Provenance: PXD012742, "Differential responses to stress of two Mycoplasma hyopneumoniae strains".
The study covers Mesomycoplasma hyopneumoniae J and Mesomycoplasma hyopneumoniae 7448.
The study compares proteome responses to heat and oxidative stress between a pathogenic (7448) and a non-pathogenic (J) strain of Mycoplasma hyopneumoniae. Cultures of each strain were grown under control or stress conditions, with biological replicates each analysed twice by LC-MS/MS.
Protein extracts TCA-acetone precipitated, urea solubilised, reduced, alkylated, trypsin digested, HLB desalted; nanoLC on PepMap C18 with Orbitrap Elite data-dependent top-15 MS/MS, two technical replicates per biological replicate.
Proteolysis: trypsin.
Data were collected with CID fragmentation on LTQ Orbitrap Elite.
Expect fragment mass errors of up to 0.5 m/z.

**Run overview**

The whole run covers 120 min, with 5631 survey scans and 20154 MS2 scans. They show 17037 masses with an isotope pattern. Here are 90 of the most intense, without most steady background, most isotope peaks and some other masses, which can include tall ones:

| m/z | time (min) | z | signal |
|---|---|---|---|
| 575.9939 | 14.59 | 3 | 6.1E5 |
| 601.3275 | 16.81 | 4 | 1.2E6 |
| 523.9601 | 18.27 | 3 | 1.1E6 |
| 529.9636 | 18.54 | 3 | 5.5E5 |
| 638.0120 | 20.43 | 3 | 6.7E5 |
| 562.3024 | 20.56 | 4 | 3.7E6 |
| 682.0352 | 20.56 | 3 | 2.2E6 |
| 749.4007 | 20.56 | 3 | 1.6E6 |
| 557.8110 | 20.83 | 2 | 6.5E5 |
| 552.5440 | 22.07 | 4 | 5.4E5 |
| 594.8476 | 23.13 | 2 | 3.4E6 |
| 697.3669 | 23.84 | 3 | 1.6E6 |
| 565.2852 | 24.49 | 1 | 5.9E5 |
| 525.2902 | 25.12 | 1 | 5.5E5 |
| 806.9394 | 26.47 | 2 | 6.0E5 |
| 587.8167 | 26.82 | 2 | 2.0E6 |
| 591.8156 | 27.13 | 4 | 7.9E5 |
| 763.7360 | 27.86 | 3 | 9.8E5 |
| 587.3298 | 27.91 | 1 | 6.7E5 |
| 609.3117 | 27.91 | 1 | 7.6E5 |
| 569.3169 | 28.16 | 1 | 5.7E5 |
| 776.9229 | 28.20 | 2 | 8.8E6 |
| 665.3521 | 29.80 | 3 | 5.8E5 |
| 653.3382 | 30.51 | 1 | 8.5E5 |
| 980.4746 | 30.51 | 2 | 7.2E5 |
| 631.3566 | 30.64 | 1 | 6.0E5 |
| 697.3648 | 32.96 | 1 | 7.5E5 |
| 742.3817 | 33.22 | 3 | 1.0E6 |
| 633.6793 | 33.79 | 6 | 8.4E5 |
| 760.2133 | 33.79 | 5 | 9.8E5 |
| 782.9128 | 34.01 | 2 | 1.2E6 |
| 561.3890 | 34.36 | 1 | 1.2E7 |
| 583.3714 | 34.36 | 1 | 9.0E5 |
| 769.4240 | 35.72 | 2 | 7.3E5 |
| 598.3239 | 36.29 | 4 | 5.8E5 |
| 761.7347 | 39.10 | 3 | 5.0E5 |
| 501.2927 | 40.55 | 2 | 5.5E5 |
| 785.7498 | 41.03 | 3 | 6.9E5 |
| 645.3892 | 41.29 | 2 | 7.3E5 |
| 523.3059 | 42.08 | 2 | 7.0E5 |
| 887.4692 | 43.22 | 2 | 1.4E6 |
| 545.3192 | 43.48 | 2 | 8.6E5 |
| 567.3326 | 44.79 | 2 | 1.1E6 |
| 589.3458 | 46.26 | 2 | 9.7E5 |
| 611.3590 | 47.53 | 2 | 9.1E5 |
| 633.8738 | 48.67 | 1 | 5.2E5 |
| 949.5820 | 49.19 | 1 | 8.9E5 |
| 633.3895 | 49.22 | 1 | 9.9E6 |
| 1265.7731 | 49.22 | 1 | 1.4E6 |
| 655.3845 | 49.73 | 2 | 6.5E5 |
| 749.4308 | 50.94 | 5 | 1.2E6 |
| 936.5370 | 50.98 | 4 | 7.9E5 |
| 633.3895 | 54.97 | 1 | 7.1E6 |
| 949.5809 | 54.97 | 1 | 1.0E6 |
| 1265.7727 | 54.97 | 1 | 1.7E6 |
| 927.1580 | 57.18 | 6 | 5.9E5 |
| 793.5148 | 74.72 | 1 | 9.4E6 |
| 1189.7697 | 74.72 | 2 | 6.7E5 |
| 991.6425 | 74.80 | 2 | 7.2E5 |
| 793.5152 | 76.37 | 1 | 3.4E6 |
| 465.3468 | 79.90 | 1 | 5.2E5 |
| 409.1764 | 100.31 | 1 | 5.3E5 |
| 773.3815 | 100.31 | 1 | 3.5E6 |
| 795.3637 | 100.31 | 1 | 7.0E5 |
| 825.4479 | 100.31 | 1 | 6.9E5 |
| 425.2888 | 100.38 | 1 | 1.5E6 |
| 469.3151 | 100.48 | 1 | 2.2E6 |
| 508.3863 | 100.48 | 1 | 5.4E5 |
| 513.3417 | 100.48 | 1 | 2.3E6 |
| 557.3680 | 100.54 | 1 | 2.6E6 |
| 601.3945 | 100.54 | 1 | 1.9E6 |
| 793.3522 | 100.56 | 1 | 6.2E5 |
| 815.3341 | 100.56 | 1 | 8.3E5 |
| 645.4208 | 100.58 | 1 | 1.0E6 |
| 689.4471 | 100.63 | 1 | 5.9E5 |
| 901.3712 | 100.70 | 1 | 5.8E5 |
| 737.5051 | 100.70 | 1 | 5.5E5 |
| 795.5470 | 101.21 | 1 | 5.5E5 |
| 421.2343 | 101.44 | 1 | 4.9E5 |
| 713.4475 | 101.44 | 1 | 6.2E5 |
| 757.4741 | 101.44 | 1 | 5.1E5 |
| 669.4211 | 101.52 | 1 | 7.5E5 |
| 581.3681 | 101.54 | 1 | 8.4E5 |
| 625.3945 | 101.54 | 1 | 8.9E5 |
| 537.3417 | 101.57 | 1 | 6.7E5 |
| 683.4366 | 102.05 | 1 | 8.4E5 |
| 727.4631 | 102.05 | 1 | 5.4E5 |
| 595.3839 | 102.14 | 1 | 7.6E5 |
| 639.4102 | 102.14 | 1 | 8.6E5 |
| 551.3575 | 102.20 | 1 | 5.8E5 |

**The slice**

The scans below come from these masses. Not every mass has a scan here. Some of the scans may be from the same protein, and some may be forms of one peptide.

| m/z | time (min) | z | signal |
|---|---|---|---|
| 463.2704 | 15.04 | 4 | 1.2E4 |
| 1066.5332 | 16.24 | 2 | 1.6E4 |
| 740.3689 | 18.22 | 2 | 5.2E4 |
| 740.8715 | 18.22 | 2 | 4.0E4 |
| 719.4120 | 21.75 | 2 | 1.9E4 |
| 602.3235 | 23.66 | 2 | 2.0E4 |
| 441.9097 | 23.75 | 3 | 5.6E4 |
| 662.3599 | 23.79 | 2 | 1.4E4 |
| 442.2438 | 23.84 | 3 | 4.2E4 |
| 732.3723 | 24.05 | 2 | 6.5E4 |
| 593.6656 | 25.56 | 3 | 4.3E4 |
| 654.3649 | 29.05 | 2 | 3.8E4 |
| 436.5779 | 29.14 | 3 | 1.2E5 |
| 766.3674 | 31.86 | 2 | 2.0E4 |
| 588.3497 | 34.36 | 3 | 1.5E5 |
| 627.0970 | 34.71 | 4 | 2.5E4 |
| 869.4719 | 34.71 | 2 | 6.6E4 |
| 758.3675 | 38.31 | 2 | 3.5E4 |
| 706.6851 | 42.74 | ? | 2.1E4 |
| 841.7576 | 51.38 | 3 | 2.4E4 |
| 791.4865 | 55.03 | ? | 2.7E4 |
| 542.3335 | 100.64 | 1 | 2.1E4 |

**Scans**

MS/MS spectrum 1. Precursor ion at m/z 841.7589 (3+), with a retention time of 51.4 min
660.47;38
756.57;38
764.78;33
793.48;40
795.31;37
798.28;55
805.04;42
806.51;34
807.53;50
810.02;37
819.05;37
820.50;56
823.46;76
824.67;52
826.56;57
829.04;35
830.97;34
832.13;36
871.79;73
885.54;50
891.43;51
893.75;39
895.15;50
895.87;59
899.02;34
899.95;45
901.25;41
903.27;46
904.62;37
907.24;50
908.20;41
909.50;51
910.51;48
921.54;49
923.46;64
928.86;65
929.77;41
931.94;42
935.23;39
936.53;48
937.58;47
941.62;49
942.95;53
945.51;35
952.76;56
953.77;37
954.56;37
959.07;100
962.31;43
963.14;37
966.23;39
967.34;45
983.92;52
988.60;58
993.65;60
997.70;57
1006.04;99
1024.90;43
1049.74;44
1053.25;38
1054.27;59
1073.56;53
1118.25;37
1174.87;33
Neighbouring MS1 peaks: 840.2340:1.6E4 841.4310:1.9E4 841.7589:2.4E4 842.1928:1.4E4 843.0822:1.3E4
Matched peaks: 660.47 -> y5, 807.53 -> y6, 936.53 -> y7, 993.65 -> y8, 806.51 -> y14++, 931.94 -> b17++, 997.70 -> b18++, 1054.27 -> b19++, 1118.25 -> b20++, 1174.87 -> b21++
Matches:
- KLEEENAPIDAYGVGEFMLQLR as its M+1 isotope - moderate
- KLEEEN(deam)APIDAYGVGEFMLQLR - very weak
Deamidation and a 13C precursor both add about 1 Da.
Source protein: nicotinate phosphoribosyltransferase (MHP7448_0394, Q4A7X6), if the peptide is right

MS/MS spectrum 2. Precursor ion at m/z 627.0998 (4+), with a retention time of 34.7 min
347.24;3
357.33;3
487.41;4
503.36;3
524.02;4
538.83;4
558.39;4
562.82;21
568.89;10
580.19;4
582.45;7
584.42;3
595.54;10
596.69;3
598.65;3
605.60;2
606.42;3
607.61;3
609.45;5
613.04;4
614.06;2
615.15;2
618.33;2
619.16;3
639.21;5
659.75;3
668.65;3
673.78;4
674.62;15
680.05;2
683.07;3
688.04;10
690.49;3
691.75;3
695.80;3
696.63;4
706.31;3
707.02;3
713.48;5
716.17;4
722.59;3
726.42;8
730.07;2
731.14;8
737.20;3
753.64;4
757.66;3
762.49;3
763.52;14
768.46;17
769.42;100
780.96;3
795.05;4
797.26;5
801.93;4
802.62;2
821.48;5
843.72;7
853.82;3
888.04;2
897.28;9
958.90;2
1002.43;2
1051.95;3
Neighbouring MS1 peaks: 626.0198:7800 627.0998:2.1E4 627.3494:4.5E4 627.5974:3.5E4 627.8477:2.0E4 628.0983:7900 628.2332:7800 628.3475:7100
Matched peaks: 503.36 -> y5, 713.48 -> y7, 688.04 -> y19+++, 769.42 -> y21+++, 897.28 -> b16++, 768.46 -> b21+++, 763.52 -> y21-H2O+++ or y21-NH3+++
Matches:
- TVEDFPKKGISFKDISPLLADGK - very strong
Source protein: Adenine phosphoribosyltransferase (apt, Q4A8Q0)

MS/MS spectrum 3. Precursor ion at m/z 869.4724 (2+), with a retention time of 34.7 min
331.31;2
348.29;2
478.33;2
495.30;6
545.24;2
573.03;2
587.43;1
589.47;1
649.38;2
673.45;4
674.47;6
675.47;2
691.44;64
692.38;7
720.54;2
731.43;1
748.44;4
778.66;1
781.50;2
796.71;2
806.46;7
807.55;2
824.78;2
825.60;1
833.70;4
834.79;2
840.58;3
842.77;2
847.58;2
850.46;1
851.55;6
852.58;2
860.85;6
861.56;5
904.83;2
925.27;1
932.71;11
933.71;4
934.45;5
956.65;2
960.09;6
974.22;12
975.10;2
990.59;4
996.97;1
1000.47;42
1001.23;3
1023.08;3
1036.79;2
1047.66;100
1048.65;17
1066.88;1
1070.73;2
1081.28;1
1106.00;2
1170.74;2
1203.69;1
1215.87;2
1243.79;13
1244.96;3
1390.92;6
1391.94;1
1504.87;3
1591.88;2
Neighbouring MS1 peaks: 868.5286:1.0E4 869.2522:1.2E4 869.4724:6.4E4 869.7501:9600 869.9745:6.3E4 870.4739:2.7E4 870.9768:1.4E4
Matched peaks: 348.29 -> y3, 495.30 -> y4, 691.44 -> y6, 806.46 -> y7, 990.59 -> y9, 748.44 -> b7, 861.56 -> b8, 932.71 -> b9, 1047.66 -> b10, 1243.79 -> b12, 1390.92 -> b13, 1504.87 -> b14, 1591.88 -> b15, 331.31 -> y3-NH3, 673.45 -> y6-H2O, 674.47 -> y6-NH3, 675.47 -> y6-NH3 M+1, 692.38 -> y6 M+1, 807.55 -> y7 M+1, 933.71 -> b9 M+1, 1048.65 -> b10 M+1, 1244.96 -> b12 M+1, 1391.94 -> b13 M+1
Matches:
- (pyro)-QAPVRNVLADPVFNSK - very strong
Source protein: Small ribosomal subunit protein uS7 (rpsG, Q4A8T6)

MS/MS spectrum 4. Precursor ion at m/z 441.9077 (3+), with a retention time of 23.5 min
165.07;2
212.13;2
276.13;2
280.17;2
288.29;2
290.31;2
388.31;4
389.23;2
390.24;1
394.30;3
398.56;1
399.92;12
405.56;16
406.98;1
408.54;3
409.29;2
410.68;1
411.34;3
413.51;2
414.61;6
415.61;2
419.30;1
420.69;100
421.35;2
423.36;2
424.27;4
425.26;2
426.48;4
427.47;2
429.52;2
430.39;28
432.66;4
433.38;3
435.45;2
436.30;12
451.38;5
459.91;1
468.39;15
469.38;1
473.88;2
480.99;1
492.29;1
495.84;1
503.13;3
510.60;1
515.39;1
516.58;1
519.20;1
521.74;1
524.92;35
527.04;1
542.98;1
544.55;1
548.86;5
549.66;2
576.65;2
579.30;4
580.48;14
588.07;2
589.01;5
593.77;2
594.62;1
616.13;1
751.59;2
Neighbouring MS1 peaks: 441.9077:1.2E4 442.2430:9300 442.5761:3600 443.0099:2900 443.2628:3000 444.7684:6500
Matched peaks: 451.38 -> y3, 579.30 -> y4, 411.34 -> y6++, 468.39 -> y7++, 524.92 -> y8++, 589.01 -> y9++, 276.13 -> b2, 503.13 -> b4, 436.30 -> prec-H2O+++
Matches:
- M(ox)QINLEKYIR - very strong
Source protein: Adenine phosphoribosyltransferase (apt, Q4A8Q0)

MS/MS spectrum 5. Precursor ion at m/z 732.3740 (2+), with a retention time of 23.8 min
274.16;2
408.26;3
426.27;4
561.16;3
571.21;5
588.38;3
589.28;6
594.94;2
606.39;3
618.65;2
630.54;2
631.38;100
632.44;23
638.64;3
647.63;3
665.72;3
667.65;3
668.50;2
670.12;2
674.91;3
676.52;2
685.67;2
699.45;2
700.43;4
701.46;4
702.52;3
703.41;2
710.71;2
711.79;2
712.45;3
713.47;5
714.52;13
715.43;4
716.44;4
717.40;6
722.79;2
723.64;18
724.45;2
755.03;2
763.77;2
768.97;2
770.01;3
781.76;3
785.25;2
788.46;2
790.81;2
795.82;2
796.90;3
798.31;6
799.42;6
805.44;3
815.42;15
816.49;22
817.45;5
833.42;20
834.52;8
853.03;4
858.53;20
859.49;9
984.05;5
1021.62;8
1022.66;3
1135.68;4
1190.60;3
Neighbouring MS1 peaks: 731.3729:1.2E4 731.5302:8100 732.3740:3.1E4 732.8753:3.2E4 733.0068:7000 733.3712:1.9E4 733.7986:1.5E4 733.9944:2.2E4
Matched peaks: 274.16 -> y2, 631.38 -> y5, 858.53 -> y7, 1021.62 -> y8, 1135.68 -> y9, 606.39 -> b6, 833.42 -> b8, 1190.60 -> b11, 712.45 -> y6-H2O, 713.47 -> y6-NH3, 426.27 -> b5-NH3, 588.38 -> b6-H2O, 589.28 -> b6-NH3, 717.40 -> b7-NH3, 815.42 -> b8-H2O, 816.49 -> b8-NH3, 805.44 -> a8, 723.64 -> prec-H2O++, 632.44 -> y5 M+1, 817.45 -> b8-NH3 M+1, 834.52 -> b8 M+1, 859.49 -> y7 M+1, 1022.66 -> y8 M+1
Matches:
- IGGTNYQVPMEVR - very strong
Source protein: Small ribosomal subunit protein uS7 (rpsG, Q4A8T6)

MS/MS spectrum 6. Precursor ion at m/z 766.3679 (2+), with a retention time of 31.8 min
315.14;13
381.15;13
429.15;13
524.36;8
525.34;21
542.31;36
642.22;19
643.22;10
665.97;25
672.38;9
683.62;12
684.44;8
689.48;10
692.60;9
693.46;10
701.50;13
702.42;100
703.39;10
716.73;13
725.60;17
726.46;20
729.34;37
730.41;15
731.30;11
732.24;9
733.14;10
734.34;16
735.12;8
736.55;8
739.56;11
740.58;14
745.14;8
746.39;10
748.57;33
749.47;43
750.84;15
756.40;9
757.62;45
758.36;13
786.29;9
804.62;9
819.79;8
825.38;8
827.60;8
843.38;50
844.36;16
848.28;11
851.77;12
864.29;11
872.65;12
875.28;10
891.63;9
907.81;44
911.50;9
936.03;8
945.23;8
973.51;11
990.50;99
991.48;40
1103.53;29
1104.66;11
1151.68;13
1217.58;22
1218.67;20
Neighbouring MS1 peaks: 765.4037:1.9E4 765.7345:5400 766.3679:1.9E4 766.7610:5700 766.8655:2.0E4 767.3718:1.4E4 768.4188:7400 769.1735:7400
Matched peaks: 381.15 -> y3, 642.22 -> y5, 729.34 -> y6, 843.38 -> y7, 990.50 -> y8, 1103.53 -> y9, 1217.58 -> y10, 665.97 -> y11++, 315.14 -> b3, 429.15 -> b4, 542.31 -> b5, 689.48 -> b6, 1151.68 -> b10, 825.38 -> y7-H2O, 524.36 -> b5-H2O, 525.34 -> b5-NH3, 672.38 -> b6-NH3, 786.29 -> b7-NH3, 757.62 -> prec-H2O++, 643.22 -> y5 M+1, 730.41 -> y6 M+1, 844.36 -> y7 M+1, 991.48 -> y8 M+1, 1104.66 -> y9 M+1, 1218.67 -> y10 M+1
Matches:
- NSLNIFNSNFSM(ox)K - very strong
Source protein: Isoleucine--tRNA ligase (ileS, Q4A8Y0)

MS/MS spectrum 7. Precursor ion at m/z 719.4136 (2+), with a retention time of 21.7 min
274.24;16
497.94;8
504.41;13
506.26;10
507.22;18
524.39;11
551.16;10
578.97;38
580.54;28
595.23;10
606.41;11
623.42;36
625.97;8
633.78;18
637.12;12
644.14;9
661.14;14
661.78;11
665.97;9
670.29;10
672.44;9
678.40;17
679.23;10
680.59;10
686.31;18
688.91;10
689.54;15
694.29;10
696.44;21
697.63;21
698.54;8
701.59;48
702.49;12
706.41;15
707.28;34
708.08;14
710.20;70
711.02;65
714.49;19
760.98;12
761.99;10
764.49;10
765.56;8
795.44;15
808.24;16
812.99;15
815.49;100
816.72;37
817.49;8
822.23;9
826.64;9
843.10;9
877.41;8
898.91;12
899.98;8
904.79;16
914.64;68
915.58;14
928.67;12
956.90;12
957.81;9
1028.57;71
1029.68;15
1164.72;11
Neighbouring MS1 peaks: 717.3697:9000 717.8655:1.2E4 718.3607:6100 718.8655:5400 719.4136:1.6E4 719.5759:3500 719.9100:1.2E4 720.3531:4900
Matched peaks: 274.24 -> y2, 504.41 -> y4, 714.49 -> y6, 815.49 -> y7, 914.64 -> y8, 1028.57 -> y9, 578.97 -> y10++, 524.39 -> b5, 623.42 -> b6, 1164.72 -> b11, 506.26 -> b5-H2O, 507.22 -> b5-NH3, 606.41 -> b6-NH3, 706.41 -> b7-H2O, 696.44 -> y6-H2O or a7, 710.20 -> prec-H2O++, 915.58 -> y8 M+1, 1029.68 -> y9 M+1
Matches:
- (pyro)-QAVKNVTPLTEVR - very strong
Source protein: Small ribosomal subunit protein uS7 (rpsG, Q4A8T6)

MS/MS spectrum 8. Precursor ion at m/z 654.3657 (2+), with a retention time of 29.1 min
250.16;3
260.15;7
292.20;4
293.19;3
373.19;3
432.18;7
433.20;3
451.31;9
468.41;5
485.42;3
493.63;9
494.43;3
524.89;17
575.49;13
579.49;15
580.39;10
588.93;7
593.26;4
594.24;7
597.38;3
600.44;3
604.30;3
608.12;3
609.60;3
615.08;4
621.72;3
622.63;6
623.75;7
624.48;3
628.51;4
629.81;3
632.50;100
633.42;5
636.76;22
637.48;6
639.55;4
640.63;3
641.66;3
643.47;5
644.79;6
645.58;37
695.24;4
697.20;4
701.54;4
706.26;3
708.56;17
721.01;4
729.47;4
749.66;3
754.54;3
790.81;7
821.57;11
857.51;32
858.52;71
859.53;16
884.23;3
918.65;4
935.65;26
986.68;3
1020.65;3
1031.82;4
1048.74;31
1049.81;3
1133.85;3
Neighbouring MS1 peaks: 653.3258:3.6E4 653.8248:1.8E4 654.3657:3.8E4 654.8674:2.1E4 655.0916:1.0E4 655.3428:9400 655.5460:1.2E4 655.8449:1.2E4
Against scan 4, this peptide measures about 15.98 Da lighter. Recurring here: scan 4's y3, y4, y7++, y8++ and y9++. Shifted by that mass: scan 4's b2 to 260.15.
Matched peaks: 451.31 -> y3, 579.49 -> y4, 708.56 -> y5, 821.57 -> y6, 935.65 -> y7, 468.41 -> y7++, 1048.74 -> y8, 524.89 -> y8++, 588.93 -> y9++, 260.15 -> b2, 373.19 -> b3, 600.44 -> b5, 729.47 -> b6, 857.51 -> b7, 1020.65 -> b8, 918.65 -> y7-NH3, 645.58 -> prec-H2O++, 1049.81 -> y8 M+1
Matches:
- MQINLEKYIR - very strong
Source protein: Adenine phosphoribosyltransferase (apt, Q4A8Q0)

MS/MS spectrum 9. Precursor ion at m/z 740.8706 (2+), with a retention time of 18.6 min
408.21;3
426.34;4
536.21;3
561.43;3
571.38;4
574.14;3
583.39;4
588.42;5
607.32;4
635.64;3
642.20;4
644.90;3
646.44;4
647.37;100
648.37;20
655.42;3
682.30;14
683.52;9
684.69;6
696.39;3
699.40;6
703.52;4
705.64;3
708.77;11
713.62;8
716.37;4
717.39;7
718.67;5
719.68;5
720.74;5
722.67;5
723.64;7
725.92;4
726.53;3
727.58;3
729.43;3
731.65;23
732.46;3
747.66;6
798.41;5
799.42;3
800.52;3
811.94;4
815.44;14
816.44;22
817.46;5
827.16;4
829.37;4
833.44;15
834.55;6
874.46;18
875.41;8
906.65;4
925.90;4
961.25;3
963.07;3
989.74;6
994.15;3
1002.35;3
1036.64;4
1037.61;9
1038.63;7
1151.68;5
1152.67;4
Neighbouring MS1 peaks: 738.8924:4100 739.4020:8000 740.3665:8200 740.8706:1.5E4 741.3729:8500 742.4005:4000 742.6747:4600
Matched peaks: 647.37 -> y5, 874.46 -> y7, 1037.61 -> y8, 1151.68 -> y9, 833.44 -> b8, 729.43 -> y6-NH3, 426.34 -> b5-NH3, 588.42 -> b6-H2O, 716.37 -> b7-H2O, 717.39 -> b7-NH3, 815.44 -> b8-H2O, 816.44 -> b8-NH3, 731.65 -> prec-H2O++, 648.37 -> y5 M+1, 817.46 -> b8-NH3 M+1, 834.55 -> b8 M+1, 875.41 -> y7 M+1, 1038.63 -> y8 M+1, 1152.67 -> y9 M+1
Matches:
- IGGTNYQVPM(ox)EVR as its M+1 isotope - very strong
Source protein: Small ribosomal subunit protein uS7 (rpsG, Q4A8T6)

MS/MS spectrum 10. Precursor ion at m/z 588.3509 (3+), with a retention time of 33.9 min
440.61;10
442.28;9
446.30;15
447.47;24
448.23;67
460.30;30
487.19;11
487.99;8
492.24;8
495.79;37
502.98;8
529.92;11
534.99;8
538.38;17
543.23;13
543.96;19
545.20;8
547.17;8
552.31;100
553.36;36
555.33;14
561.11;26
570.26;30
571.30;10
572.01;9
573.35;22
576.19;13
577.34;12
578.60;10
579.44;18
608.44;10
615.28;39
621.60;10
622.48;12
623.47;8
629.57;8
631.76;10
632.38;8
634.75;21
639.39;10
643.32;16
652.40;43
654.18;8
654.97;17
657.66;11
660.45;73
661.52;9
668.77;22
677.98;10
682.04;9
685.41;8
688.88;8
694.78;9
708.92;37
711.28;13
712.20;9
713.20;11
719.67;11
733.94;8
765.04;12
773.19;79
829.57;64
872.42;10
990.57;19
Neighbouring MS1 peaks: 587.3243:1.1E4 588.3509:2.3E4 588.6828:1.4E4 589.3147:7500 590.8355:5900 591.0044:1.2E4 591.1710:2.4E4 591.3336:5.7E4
Matched peaks: 460.30 -> y4, 573.35 -> y5, 660.45 -> y6, 446.30 -> b7++, 990.57 -> b8, 495.79 -> b8++, 552.31 -> b9++, 652.40 -> b11++, 708.92 -> b12++, 773.19 -> b13++, 829.57 -> b14++, 442.28 -> y4-H2O, 555.33 -> y5-H2O, 661.52 -> y6 M+1
Matches:
- KKLENYDVISLIKIS - very strong
Source protein: Adenine phosphoribosyltransferase (apt, Q4A8Q0)

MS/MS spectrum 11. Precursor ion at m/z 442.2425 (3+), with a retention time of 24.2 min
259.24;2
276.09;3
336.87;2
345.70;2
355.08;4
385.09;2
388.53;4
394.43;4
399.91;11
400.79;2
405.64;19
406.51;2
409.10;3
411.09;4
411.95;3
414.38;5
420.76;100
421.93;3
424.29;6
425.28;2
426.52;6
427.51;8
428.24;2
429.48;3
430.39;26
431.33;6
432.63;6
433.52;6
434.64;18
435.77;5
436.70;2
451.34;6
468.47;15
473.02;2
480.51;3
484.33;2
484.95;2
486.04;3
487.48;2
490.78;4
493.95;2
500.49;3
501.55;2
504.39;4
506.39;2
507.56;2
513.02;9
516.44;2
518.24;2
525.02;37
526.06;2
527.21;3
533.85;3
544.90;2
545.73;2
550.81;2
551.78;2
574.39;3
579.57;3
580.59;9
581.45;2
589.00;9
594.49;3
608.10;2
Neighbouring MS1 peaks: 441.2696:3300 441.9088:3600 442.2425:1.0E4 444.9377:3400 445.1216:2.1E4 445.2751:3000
Matched peaks: 451.34 -> y3, 468.47 -> y7++, 525.02 -> y8++, 589.00 -> y9++, 276.09 -> b2
Matches:
- M(ox)QINLEKYIR as its M+1 isotope - strong
- M(ox)QIN(deam)LEKYIR - very weak
Deamidation and a 13C precursor both add about 1 Da.
Source protein: Adenine phosphoribosyltransferase (apt, Q4A8Q0)

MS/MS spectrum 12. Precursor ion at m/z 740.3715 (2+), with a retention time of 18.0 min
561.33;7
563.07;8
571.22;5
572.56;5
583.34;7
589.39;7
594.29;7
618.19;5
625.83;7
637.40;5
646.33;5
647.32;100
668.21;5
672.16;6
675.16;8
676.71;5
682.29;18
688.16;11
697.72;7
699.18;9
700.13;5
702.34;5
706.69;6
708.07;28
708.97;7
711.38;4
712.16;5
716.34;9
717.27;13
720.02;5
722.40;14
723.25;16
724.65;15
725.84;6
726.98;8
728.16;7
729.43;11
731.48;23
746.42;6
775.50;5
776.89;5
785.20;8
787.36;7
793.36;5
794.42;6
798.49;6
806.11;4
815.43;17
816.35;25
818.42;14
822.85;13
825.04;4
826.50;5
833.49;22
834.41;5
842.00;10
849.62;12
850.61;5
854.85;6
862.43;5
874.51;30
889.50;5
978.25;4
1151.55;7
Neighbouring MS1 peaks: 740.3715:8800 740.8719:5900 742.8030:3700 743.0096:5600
Compared with scan 5, the neutral mass is about 15.99 Da heavier. Shared peaks include scan 5's b8. Moved by the same mass: that scan's y5 to 647.32, y7 to 874.51, y9 to 1151.55.
Matched peaks: 647.32 -> y5, 746.42 -> y6, 874.51 -> y7, 1151.55 -> y9, 833.49 -> b8, 729.43 -> y6-NH3, 589.39 -> b6-NH3, 716.34 -> b7-H2O, 717.27 -> b7-NH3, 815.43 -> b8-H2O, 816.35 -> b8-NH3, 731.48 -> prec-H2O++, 834.41 -> b8 M+1
Matches:
- IGGTNYQVPM(ox)EVR - strong
Source protein: Small ribosomal subunit protein uS7 (rpsG, Q4A8T6)

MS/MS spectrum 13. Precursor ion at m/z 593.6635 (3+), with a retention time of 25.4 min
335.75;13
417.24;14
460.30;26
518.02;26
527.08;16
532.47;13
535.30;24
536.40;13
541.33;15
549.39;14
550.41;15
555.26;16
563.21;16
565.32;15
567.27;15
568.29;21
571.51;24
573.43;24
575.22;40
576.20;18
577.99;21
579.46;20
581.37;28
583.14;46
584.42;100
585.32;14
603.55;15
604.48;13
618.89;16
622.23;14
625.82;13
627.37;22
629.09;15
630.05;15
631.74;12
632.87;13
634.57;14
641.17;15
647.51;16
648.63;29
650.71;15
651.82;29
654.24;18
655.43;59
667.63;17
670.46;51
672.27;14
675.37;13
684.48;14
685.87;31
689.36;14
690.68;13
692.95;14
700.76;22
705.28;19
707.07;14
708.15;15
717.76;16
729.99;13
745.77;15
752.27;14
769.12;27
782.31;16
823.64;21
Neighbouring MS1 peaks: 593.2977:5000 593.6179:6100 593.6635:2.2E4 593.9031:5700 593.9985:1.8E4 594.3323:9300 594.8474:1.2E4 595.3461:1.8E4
Matched peaks: 460.30 -> y4, 573.43 -> y5, 670.46 -> y6, 655.43 -> y12++, 769.12 -> y14++, 581.37 -> b5-H2O
Matches:
- ELNIETRGPVPLPTSR - strong
Source protein: Small ribosomal subunit protein uS10 (rpsJ, Q4A8H0)

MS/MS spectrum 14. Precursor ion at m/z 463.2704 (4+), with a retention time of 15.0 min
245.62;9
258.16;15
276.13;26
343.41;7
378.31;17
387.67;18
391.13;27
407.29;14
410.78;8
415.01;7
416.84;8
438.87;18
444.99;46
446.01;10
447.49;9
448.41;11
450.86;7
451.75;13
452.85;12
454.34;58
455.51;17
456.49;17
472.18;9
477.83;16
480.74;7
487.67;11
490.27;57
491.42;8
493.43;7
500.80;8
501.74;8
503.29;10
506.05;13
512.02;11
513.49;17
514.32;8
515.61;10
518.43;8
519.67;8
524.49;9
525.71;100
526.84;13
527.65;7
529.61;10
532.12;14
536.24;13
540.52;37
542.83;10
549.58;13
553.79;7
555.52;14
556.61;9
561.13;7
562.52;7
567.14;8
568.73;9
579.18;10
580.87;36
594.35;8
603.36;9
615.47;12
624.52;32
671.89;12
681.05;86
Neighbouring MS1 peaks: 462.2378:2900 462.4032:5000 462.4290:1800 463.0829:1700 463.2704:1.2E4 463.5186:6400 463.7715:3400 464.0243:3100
Matched peaks: 276.13 -> y2, 391.13 -> y3, 490.27 -> y4, 603.36 -> y5, 524.49 -> b8++, 580.87 -> b9++, 624.52 -> b10++, 681.05 -> b11++, 454.34 -> b11+++, 525.71 -> b13+++, 491.42 -> y4 M+1
Matches:
- FYRKNPKLISLVDEK - very strong
Source protein: nicotinate phosphoribosyltransferase (MHP7448_0394, Q4A7X6)

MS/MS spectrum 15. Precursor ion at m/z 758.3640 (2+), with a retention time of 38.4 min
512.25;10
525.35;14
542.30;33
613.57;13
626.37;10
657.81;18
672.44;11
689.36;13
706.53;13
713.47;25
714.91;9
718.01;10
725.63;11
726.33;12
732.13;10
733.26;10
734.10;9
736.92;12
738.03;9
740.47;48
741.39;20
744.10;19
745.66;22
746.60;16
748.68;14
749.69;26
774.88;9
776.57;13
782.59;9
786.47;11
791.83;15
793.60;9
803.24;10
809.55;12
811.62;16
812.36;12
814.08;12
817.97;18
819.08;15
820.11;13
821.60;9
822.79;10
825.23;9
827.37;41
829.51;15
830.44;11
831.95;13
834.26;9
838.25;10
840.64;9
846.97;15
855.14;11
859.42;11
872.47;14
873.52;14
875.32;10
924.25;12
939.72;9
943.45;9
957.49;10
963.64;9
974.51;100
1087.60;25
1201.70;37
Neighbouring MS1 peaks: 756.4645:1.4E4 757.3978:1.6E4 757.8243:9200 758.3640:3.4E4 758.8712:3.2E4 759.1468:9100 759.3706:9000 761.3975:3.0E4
Relative to scan 6, this peptide measures about 16.01 Da lighter. The peaks in common include that scan's b5 and b6. Moved by the same mass: that scan's y5 to 626.37, y6 to 713.47, y7 to 827.37, y8 to 974.51, y9 to 1087.60.
Matched peaks: 512.25 -> y4, 626.37 -> y5, 713.47 -> y6, 827.37 -> y7, 974.51 -> y8, 1087.60 -> y9, 1201.70 -> y10, 542.30 -> b5, 689.36 -> b6, 525.35 -> b5-NH3, 672.44 -> b6-NH3, 786.47 -> b7-NH3, 872.47 -> b8-H2O, 749.69 -> prec-H2O++
Matches:
- NSLNIFNSNFSMK - very strong
Source protein: Isoleucine--tRNA ligase (ileS, Q4A8Y0)

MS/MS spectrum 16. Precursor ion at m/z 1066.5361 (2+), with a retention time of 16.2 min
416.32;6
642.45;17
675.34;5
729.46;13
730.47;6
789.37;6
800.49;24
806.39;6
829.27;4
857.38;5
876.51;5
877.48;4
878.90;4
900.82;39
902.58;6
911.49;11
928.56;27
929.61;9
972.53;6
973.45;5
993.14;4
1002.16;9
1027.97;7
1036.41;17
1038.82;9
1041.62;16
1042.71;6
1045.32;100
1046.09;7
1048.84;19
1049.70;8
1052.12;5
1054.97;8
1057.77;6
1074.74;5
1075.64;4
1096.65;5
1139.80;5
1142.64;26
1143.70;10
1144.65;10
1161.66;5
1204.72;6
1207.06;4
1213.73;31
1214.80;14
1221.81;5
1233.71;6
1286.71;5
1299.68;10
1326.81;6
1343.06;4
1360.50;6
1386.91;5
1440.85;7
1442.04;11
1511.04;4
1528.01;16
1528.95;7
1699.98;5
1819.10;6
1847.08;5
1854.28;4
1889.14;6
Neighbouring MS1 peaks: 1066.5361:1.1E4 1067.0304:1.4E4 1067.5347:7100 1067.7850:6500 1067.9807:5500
Matched peaks: no ion series assigned
Matches: no peptide assigned

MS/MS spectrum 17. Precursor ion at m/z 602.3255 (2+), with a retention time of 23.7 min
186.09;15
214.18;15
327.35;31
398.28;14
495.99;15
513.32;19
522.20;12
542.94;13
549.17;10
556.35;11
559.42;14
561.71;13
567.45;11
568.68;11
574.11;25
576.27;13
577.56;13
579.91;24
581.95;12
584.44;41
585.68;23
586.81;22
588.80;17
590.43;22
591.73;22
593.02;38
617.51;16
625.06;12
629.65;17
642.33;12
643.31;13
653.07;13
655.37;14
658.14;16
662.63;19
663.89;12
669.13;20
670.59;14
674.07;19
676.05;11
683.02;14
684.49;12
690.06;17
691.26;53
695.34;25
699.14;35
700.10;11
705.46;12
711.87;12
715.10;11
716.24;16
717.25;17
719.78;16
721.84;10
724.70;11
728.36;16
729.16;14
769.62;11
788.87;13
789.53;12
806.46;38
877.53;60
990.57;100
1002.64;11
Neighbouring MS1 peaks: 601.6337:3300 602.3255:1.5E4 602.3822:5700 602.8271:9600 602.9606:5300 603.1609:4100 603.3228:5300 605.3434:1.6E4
Relative to scan 3, this peptide measures about 534.29 Da lighter. Recurring here: that scan's y6, y7 and y9. Moved by the same mass: that scan's b7 to 214.18 (b2 here), b8 to 327.35 (b3 here), b9 to 398.28 (b4 here), b10 to 513.32 (b5 here).
Matched peaks: 691.26 -> y6, 806.46 -> y7, 877.53 -> y8, 990.57 -> y9, 495.99 -> y9++, 214.18 -> b2, 327.35 -> b3, 398.28 -> b4, 513.32 -> b5, 186.09 -> a2, 593.02 -> prec-H2O++
Matches:
- NVLADPVFNSK - strong
Source protein: Small ribosomal subunit protein uS7 (rpsG, Q4A8T6)

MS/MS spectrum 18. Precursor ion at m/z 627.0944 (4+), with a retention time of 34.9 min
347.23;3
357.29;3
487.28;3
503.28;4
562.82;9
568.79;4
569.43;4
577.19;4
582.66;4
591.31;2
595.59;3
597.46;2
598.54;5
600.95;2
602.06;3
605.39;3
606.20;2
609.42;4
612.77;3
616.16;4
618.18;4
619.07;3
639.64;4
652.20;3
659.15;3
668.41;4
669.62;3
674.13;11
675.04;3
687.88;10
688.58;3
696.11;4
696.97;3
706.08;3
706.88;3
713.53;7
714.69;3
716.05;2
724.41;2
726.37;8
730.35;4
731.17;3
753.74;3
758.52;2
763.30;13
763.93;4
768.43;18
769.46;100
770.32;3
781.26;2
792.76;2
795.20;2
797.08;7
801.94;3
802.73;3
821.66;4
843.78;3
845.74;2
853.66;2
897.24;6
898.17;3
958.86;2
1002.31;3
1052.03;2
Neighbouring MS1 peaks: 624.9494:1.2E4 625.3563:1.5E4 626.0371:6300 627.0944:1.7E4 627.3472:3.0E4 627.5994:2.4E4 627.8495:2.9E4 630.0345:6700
The same precursor as scan 2 and at about the same time. Shared peaks include that scan's b21+++, y5, y7, y19+++ and y21+++.
Matched peaks: 503.28 -> y5, 713.53 -> y7, 687.88 -> y19+++, 769.46 -> y21+++, 768.43 -> b21+++, 763.30 -> y21-H2O+++, 714.69 -> y7 M+1
Matches:
- TVEDFPKKGISFKDISPLLADGK - very strong
Source protein: Adenine phosphoribosyltransferase (apt, Q4A8Q0)

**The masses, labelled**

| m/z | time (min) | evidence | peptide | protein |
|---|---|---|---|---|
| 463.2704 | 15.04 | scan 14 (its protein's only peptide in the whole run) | FYRKNPKLISLVDEK | nicotinate phosphoribosyltransferase (Q4A7X6) (rests on one peptide) |
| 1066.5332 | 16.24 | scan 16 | unlabelled | - |
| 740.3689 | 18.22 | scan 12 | IGGTNYQVPM(ox)EVR | rpsG |
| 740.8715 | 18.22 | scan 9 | IGGTNYQVPM(ox)EVR as its M+1 isotope | rpsG |
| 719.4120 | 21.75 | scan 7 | (pyro)-QAVKNVTPLTEVR | rpsG |
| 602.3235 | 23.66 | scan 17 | NVLADPVFNSK | rpsG |
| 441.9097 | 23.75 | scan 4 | M(ox)QINLEKYIR | apt |
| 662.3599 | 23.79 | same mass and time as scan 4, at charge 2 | M(ox)QINLEKYIR | apt |
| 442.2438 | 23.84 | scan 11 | M(ox)QINLEKYIR as its M+1 isotope | apt |
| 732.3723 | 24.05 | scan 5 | IGGTNYQVPMEVR | rpsG |
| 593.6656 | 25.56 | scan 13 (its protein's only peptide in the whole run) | ELNIETRGPVPLPTSR | rpsJ (rests on one peptide) |
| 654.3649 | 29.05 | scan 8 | MQINLEKYIR | apt |
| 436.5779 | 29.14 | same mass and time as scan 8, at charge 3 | MQINLEKYIR | apt |
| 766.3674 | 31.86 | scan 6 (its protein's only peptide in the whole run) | NSLNIFNSNFSM(ox)K | ileS (rests on one peptide) |
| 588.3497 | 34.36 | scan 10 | KKLENYDVISLIKIS | apt |
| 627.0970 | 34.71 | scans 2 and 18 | TVEDFPKKGISFKDISPLLADGK | apt |
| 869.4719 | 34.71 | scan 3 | (pyro)-QAPVRNVLADPVFNSK | rpsG |
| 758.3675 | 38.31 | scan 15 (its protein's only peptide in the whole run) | NSLNIFNSNFSMK | ileS (rests on one peptide) |
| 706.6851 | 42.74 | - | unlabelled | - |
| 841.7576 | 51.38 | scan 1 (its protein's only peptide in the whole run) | KLEEENAPIDAYGVGEFMLQLR as its M+1 isotope (uncertain) | nicotinate phosphoribosyltransferase (Q4A7X6), if the peptide is right (rests on one peptide) |
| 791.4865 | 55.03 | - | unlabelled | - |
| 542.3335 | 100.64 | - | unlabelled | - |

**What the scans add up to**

- Scans 2, 4, 8, 10, 11 and 18: 3 peptides of Adenine phosphoribosyltransferase (apt, Q4A8Q0). These scans cover residues 1-33 and 157-171 of its 171 residues.
- Scans 3, 5, 7, 9, 12 and 17: 4 peptides of Small ribosomal subunit protein uS7 (rpsG, Q4A8T6). These scans cover residues 6-21, 64-76 and 80-92 of its 156 residues.